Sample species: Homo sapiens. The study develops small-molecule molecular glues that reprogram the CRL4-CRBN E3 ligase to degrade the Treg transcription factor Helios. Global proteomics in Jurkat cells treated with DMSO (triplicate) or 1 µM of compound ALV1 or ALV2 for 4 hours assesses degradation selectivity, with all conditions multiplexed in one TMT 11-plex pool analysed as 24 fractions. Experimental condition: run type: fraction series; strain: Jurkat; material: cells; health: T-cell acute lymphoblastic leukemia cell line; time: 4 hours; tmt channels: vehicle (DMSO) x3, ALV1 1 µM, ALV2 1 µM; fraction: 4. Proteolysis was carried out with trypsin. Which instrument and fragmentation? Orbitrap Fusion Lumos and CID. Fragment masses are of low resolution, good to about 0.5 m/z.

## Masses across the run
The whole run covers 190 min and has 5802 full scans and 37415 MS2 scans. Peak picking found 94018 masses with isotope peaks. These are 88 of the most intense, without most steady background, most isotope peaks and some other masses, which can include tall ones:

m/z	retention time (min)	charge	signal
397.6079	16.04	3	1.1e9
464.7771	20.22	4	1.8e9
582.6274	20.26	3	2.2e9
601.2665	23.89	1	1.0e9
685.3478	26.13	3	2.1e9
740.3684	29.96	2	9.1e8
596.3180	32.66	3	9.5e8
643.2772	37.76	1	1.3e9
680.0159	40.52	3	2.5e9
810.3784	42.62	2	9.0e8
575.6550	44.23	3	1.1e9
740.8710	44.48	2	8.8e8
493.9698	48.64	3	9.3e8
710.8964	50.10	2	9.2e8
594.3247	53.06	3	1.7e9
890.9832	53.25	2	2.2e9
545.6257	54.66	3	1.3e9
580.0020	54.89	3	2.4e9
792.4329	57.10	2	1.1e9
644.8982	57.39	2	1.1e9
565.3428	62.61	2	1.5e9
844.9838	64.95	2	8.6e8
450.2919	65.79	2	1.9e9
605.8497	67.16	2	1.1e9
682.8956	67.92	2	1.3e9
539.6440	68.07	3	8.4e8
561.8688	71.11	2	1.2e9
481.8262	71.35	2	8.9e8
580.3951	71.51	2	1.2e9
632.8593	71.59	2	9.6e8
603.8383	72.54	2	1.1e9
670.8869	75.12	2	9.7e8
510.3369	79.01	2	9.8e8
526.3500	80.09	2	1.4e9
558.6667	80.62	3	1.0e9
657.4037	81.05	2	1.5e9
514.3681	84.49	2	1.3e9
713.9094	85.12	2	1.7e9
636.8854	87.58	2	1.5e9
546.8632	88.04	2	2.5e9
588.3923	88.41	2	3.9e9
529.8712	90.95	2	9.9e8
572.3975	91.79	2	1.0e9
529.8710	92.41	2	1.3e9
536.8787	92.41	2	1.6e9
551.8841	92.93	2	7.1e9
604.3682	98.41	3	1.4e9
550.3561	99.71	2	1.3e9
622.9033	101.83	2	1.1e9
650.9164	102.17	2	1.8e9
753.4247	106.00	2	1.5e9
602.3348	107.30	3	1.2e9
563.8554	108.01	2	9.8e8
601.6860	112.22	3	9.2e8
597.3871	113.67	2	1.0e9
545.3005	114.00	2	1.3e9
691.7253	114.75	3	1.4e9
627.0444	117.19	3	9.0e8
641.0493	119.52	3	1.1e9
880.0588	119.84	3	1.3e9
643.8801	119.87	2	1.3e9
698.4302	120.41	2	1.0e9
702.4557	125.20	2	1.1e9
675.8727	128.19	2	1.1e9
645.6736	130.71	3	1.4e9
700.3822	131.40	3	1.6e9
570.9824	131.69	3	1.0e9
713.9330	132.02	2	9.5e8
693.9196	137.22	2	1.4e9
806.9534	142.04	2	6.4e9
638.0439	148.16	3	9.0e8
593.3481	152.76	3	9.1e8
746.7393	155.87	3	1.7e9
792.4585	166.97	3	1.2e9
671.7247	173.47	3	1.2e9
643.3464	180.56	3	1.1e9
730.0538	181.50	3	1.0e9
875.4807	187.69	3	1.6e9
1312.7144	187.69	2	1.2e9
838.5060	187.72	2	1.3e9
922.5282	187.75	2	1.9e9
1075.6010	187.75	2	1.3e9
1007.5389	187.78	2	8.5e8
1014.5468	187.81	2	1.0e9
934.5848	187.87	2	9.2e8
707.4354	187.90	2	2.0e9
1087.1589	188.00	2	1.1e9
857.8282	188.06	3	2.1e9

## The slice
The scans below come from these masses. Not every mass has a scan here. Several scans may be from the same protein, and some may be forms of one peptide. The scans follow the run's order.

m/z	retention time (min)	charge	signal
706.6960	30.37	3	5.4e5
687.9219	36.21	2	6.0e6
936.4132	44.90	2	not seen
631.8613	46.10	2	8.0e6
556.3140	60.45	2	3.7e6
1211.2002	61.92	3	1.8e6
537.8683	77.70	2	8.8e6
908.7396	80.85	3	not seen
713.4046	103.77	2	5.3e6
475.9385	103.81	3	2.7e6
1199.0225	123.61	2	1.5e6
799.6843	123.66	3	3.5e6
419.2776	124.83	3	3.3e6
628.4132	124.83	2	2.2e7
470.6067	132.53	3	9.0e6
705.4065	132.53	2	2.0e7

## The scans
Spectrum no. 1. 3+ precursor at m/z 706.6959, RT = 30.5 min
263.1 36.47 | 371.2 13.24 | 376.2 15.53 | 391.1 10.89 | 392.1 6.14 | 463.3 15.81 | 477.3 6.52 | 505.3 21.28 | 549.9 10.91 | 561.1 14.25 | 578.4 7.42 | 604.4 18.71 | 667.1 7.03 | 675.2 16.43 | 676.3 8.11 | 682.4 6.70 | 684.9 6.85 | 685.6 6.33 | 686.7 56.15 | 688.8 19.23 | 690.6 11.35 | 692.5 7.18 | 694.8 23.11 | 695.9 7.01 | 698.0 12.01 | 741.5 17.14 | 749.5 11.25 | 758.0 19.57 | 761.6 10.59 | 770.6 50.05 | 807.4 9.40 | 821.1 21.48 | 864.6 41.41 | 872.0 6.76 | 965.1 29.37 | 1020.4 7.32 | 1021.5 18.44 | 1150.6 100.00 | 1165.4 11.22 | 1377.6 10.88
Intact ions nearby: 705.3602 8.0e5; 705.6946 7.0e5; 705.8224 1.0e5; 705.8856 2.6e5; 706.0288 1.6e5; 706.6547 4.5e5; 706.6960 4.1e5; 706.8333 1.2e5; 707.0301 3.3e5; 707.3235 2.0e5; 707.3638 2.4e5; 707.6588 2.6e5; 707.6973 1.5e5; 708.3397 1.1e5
Assignments: 376.2: y1+, 505.3: y2+, 604.4: y3+, 741.5: y4+, 371.2: y4++, 477.3: y6++, 578.4: y8++, 561.1: b3+, 675.2: b4+, 1165.4: b9+, 1377.6: b11+, 758.0: b12++, 807.4: b13++, 872.0: b14++, 770.6: y12-H2O++, 676.3: b4+ M+1
Shortlist:
1) (+229.16)-SEN(+0.98)NSSNSDIVHVEK(+229.16) [moderate]
2) (+229.16)-SENN(+0.98)SSNSDIVHVEK(+229.16) [very weak]
The doubt is over which residue is modified.
Source protein: Bcl-2-like protein 13 (BCL2L13, Q9BXK5)

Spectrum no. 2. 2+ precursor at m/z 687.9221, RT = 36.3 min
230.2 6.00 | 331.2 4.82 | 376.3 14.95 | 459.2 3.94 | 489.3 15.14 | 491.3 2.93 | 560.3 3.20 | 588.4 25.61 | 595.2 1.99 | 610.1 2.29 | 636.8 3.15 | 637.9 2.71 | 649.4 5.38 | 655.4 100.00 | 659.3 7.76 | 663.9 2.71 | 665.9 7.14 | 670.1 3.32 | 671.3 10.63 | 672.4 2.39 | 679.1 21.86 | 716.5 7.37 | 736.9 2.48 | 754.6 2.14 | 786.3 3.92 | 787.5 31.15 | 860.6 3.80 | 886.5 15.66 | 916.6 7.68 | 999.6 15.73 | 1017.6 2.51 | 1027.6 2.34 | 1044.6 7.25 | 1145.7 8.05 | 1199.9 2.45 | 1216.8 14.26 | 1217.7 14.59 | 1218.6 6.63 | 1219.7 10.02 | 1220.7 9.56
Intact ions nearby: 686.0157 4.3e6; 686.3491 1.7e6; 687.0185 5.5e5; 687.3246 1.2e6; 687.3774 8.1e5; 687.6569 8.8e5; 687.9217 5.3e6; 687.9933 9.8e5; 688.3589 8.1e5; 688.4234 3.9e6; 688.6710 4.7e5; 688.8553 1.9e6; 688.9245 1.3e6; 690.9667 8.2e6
Assignments: 376.3: y1+, 489.3: y2+, 588.4: y3+, 716.5: y4+, 787.5: y5+, 916.6: y6+, 1044.6: y7+, 331.2: b1+, 459.2: b2+, 659.3: b4+, 886.5: b6+, 999.6: b7+, 1027.6: y7-NH3+, 560.3: a3+, 679.1: parent-H2O++
Shortlist:
1) (+229.16)-TQEAQVLK(+229.16) [very strong]
Source protein: Stathmin-3 (STMN3, Q9NZ72)

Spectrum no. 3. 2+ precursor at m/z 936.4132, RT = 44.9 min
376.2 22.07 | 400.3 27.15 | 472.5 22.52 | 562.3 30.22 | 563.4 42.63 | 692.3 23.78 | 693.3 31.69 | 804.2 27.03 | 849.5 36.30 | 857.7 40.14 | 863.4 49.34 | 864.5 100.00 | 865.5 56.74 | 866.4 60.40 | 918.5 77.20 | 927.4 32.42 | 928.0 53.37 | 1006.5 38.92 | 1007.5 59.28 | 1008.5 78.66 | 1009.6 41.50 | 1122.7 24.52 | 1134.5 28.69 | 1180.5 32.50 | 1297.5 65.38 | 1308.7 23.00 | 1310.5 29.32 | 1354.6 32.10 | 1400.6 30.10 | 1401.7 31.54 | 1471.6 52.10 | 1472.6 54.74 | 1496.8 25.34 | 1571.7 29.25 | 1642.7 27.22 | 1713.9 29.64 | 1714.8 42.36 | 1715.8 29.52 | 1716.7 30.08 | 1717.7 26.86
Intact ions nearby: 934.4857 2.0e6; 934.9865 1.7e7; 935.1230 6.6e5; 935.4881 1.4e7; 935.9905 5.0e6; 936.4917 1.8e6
Assignments: 849.5: b6+, 1134.5: b10+, 1297.5: b11+, 1354.6: b12+, 927.4: parent-H2O++
Shortlist:
1) (+229.16)-NMGGPYGGGNYGPGGSGGS [weak]
Source protein: Heterogeneous nuclear ribonucleoproteins A2/B1 (HNRNPA2B1, P22626), if the peptide is right

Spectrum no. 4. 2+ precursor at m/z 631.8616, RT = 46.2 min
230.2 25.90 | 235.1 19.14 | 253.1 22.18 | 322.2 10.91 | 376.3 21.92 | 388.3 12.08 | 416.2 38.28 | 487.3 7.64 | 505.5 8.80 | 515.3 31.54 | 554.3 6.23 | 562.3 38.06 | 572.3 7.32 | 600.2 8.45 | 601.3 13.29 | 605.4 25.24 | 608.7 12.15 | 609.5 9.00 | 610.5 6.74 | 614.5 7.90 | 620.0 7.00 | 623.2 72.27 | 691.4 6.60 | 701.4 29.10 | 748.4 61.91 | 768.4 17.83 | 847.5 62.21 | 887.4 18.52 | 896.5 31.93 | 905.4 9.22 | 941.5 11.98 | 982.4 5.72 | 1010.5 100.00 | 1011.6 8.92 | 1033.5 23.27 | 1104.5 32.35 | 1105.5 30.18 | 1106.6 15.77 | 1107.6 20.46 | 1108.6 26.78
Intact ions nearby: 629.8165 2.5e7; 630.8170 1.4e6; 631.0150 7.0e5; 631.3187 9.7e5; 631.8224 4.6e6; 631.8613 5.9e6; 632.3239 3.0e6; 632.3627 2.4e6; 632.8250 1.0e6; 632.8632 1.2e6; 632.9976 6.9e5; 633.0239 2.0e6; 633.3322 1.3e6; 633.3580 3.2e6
Assignments: 376.3: y1+, 562.3: y3+, 691.4: y4+, 748.4: y5+, 847.5: y6+, 416.2: b1+, 515.3: b2+, 572.3: b3+, 701.4: b4+, 887.4: b6+, 554.3: b3-H2O+, 388.3: a1+, 623.2: parent-H2O++
Shortlist:
1) (+229.16)-WVGEGEK(+229.16) [very strong]
Source protein: Fidgetin-like protein 1 (FIGNL1, Q6PIW4)

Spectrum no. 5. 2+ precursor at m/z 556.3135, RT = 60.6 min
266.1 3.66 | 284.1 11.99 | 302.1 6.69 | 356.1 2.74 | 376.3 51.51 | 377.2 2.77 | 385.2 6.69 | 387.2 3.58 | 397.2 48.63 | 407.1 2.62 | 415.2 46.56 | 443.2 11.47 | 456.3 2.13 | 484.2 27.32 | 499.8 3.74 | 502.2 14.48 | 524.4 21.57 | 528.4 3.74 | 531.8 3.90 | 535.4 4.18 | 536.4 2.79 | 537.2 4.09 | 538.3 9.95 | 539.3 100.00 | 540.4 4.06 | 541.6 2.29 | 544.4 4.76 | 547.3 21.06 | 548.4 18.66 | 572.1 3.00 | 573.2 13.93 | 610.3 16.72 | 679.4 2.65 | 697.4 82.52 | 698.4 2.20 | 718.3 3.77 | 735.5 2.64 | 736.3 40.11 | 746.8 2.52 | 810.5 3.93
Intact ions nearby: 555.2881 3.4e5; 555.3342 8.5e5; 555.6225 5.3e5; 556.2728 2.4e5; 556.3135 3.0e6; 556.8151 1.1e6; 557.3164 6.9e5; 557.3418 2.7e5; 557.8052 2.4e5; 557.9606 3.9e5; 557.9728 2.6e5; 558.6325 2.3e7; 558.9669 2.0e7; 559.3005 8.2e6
Assignments: 376.3: y1+, 539.3: y2+, 610.3: y3+, 697.4: y4+, 810.5: y5+, 456.3: y6++, 499.8: y7++, 302.1: b3+, 415.2: b4+, 502.2: b5+, 573.2: b6+, 736.3: b7+, 679.4: y4-H2O+, 284.1: b3-H2O+, 484.2: b5-H2O+, 718.3: b7-H2O+, 387.2: a4+, 397.2: b4-H2O+ or y5-H2O++, 547.3: parent-H2O++, 377.2: y1+ M+1, 540.4: y2+ M+1, 698.4: y4+ M+1
Shortlist:
1) (+42.01)-ASTISAYK(+229.16) [very strong]
Source protein: Stathmin-3 (STMN3, Q9NZ72)

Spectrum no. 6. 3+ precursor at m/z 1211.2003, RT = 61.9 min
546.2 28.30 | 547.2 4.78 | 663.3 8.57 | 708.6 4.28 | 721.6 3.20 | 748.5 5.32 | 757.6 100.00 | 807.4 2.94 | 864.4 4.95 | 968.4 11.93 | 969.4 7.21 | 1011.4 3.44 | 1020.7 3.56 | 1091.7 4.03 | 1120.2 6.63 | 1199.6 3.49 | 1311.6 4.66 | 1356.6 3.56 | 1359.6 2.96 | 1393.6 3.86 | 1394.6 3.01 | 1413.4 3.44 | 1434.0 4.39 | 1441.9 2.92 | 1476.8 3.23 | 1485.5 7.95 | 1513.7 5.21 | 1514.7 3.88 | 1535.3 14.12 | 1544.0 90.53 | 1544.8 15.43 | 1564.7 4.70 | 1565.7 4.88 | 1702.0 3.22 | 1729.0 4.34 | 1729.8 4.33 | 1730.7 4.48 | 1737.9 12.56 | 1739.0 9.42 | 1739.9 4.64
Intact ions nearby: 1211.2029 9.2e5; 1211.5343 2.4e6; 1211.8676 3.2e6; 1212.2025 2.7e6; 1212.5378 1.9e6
Assignments: 663.3: y7+, 807.4: y9+, 1011.4: y11+, 1393.6: y16+, 1564.7: y19+, 1544.0: y34++, 546.2: b4+, 1513.7: b14+, 757.6: b14++, 1091.7: b21++, 1120.2: b22++, 1441.9: b30++, 1535.3: y34-NH3++, 547.2: b4+ M+1, 1394.6: y16+ M+1, 1514.7: b14+ M+1, 1565.7: y19+ M+1
Shortlist:
1) (+229.16)-GGSDGYGSGR(+14.02)GFGDGYNGYGGGPGGGNFGGSPGYGGGR [very weak]
Source protein: Heterogeneous nuclear ribonucleoproteins A2/B1 (HNRNPA2B1, P22626), if the peptide is right

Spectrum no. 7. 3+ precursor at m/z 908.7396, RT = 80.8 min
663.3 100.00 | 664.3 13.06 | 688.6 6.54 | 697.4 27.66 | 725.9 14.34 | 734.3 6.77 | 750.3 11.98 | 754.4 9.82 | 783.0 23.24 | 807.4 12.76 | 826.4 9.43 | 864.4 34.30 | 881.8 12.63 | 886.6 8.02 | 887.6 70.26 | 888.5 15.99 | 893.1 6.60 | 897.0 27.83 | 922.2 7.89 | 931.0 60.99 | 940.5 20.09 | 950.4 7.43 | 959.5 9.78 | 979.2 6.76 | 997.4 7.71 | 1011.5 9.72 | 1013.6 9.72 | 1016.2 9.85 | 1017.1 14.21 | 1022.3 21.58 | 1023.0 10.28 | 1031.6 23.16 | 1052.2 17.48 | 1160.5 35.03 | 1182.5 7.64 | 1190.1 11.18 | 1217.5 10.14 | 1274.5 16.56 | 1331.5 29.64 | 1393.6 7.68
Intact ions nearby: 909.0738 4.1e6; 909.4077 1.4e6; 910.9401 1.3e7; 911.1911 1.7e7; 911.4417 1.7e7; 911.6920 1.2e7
Assignments: 750.3: y8+, 807.4: y9+, 864.4: y10+, 1011.5: y11+, 1182.5: y13+, 1393.6: y16+, 697.4: y16++, 725.9: y17++, 754.4: y18++, 783.0: y19++, 893.1: y21++, 826.4: b6+, 940.5: b7+, 997.4: b8+, 1160.5: b9+, 1217.5: b10+, 1274.5: b11+, 1331.5: b12+, 931.0: b18++, 959.5: b19++, 1190.1: b24++, 734.3: b14-H2O++, 979.2: b20-H2O++, 663.3: y7+ or b5+, 1031.6: y23++ or b21++
Shortlist:
1) (+229.16)-GFGDGYNGYGGGPGGGNFGGSPGYGGGR [strong]
Source protein: Heterogeneous nuclear ribonucleoproteins A2/B1 (HNRNPA2B1, P22626)

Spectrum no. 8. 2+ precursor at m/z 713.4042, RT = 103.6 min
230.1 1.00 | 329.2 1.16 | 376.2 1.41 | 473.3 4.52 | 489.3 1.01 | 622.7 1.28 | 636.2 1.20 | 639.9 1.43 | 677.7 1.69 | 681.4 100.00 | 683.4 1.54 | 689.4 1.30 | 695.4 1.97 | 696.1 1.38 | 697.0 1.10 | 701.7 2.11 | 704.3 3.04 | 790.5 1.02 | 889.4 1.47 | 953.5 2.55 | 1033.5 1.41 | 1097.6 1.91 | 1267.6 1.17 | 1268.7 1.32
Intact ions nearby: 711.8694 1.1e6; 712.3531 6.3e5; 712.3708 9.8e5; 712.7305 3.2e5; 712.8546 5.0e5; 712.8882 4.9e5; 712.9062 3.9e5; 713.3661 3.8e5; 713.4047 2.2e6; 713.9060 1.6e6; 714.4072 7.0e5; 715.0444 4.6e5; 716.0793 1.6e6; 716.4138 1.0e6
Assignments: 376.2: y1+, 473.3: y2+, 329.2: b1+, 489.3: b2+, 953.5: b6+, 704.3: parent-H2O++
Shortlist:
1) (+229.16)-VC(+57.02)FGM(+15.99)LPK(+229.16) [strong]
Source protein: Peptidyl-tRNA hydrolase 2, mitochondrial (PTRH2, Q9Y3E5)

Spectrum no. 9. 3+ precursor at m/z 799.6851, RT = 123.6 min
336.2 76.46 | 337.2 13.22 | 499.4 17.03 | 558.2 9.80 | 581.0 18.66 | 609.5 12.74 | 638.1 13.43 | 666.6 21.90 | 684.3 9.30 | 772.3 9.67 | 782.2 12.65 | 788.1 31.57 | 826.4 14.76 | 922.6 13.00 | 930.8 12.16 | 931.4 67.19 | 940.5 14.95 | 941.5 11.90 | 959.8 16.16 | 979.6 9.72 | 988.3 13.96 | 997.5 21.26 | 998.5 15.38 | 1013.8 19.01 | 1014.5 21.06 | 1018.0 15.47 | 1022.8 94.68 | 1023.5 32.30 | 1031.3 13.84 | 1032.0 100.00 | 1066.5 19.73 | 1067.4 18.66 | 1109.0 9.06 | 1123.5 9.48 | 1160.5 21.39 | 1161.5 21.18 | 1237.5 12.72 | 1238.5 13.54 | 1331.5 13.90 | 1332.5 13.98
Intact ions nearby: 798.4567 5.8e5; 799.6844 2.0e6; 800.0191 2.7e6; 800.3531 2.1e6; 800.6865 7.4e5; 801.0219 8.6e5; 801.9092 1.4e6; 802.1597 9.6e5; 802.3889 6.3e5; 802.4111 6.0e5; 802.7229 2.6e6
Against scan 7, the neutral mass is about 327.16 Da lighter. Recurring here: that scan's b6+, b7+, b8+, b9+, b12+, b18++ and b19++. Moved by the same mass: scan 7's y11+ to 684.3 (y7+ here), y16+ to 1066.5 (y12+ here).
Assignments: 336.2: y3+, 684.3: y7+, 1066.5: y12+, 1123.5: y13+, 1237.5: y15+, 826.4: b6+, 940.5: b7+, 997.5: b8+, 499.4: b8++, 1160.5: b9+, 1331.5: b12+, 666.6: b12++, 772.3: b15++, 930.8: b18++, 959.8: b19++, 988.3: b20++, 1031.3: b21++, 1109.0: b23++, 1022.8: b21-H2O++, 998.5: b8+ M+1, 1332.5: b12+ M+1
Shortlist:
1) (+229.16)-GFGDGYNGYGGGPGGGNFGGSPGY [strong]
Source protein: Heterogeneous nuclear ribonucleoproteins A2/B1 (HNRNPA2B1, P22626)

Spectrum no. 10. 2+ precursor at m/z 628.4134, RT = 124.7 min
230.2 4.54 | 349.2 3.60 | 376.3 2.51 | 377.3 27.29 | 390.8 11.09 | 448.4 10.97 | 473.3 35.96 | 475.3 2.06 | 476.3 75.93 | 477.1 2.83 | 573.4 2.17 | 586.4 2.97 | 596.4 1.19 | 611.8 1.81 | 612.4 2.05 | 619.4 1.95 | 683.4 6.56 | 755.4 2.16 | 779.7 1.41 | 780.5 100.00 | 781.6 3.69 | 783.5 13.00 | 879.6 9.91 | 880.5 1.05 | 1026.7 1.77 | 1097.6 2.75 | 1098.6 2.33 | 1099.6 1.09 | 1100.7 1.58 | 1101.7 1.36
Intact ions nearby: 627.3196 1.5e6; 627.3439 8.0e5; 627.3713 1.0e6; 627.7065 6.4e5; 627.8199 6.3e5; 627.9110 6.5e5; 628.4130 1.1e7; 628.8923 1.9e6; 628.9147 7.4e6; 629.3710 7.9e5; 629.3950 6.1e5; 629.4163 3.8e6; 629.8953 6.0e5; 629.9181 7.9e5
Assignments: 376.3: y1+, 473.3: y2+, 586.4: y3+, 683.4: y4+, 780.5: y5+, 390.8: y5++, 879.6: y6+, 377.3: b1+, 476.3: b2+, 573.4: b3+, 783.5: b5+, 880.5: b6+, 349.2: a1+, 448.4: a2+, 755.4: a5+, 477.1: b2+ M+1, 781.6: y5+ M+1
Shortlist:
1) (+229.16)-FVPPIPK(+229.16) [very strong]
Source protein: Fidgetin-like protein 1 (FIGNL1, Q6PIW4)

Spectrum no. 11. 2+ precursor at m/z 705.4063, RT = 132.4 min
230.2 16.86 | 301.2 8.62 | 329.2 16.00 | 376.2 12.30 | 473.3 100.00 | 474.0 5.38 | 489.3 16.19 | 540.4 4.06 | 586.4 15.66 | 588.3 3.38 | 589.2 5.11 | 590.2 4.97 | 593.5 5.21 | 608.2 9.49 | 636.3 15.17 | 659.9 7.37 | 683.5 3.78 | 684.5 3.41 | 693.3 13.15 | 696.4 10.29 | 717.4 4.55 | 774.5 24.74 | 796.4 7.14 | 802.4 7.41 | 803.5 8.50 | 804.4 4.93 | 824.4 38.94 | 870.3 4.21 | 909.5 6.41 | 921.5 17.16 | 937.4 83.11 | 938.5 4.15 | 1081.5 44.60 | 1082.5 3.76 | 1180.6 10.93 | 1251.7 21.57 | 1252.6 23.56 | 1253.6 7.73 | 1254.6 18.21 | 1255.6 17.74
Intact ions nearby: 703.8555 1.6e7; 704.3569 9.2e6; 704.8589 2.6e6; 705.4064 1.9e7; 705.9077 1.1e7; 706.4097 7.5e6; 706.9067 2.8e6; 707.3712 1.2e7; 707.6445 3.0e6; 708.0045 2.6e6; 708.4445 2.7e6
Compared with scan 8, this peptide measures about 16.00 Da lighter. The peaks in common include scan 8's b1+, b2+, y1+ and y2+. Shifted by that mass: that scan's b6+ to 937.4.
Assignments: 376.2: y1+, 473.3: y2+, 586.4: y3+, 717.4: y4+, 774.5: y5+, 921.5: y6+, 1081.5: y7+, 329.2: b1+, 489.3: b2+, 636.3: b3+, 693.3: b4+, 824.4: b5+, 937.4: b6+, 301.2: a1+, 608.2: a3+, 796.4: a5+, 909.5: a6+, 696.4: parent-H2O++, 938.5: b6+ M+1, 1082.5: y7+ M+1
Shortlist:
1) (+229.16)-VC(+57.02)FGMLPK(+229.16) [very strong]
Source protein: Peptidyl-tRNA hydrolase 2, mitochondrial (PTRH2, Q9Y3E5)

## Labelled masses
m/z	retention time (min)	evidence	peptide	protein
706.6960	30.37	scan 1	(+229.16)-SEN(+0.98)NSSNSDIVHVEK(+229.16) (site uncertain)	BCL2L13
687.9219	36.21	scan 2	(+229.16)-TQEAQVLK(+229.16)	STMN3
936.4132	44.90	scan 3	(+229.16)-NMGGPYGGGNYGPGGSGGS (uncertain)	HNRNPA2B1, if the peptide is right
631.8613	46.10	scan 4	(+229.16)-WVGEGEK(+229.16)	FIGNL1
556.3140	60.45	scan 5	(+42.01)-ASTISAYK(+229.16)	STMN3
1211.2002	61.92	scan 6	(+229.16)-GGSDGYGSGR(+14.02)GFGDGYNGYGGGPGGGNFGGSPGYGGGR (only a guess)	HNRNPA2B1, if the peptide is right
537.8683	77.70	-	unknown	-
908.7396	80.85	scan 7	(+229.16)-GFGDGYNGYGGGPGGGNFGGSPGYGGGR	HNRNPA2B1
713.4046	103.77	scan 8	(+229.16)-VC(+57.02)FGM(+15.99)LPK(+229.16)	PTRH2
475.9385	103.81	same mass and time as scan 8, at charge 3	(+229.16)-VC(+57.02)FGM(+15.99)LPK(+229.16)	PTRH2
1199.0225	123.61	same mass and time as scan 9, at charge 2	(+229.16)-GFGDGYNGYGGGPGGGNFGGSPGY	HNRNPA2B1
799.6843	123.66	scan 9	(+229.16)-GFGDGYNGYGGGPGGGNFGGSPGY	HNRNPA2B1
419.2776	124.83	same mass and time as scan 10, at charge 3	(+229.16)-FVPPIPK(+229.16)	FIGNL1
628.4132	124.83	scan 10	(+229.16)-FVPPIPK(+229.16)	FIGNL1
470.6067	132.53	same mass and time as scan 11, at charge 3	(+229.16)-VC(+57.02)FGMLPK(+229.16)	PTRH2
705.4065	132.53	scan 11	(+229.16)-VC(+57.02)FGMLPK(+229.16)	PTRH2

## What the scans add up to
- Scans 2 and 5: 2 peptides of Stathmin-3 (STMN3, Q9NZ72). These scans cover residues 2-9 and 98-105 of its 180 residues.
- Scans 4 and 10: 2 peptides of Fidgetin-like protein 1 (FIGNL1, Q6PIW4). These scans cover residues 340-346 and 474-480 of its 674 residues.
- Scans 7 and 9: 2 peptides of Heterogeneous nuclear ribonucleoproteins A2/B1 (HNRNPA2B1, P22626). These scans cover residues 239-266 of its 353 residues. Scans 3 and 6 may belong here too.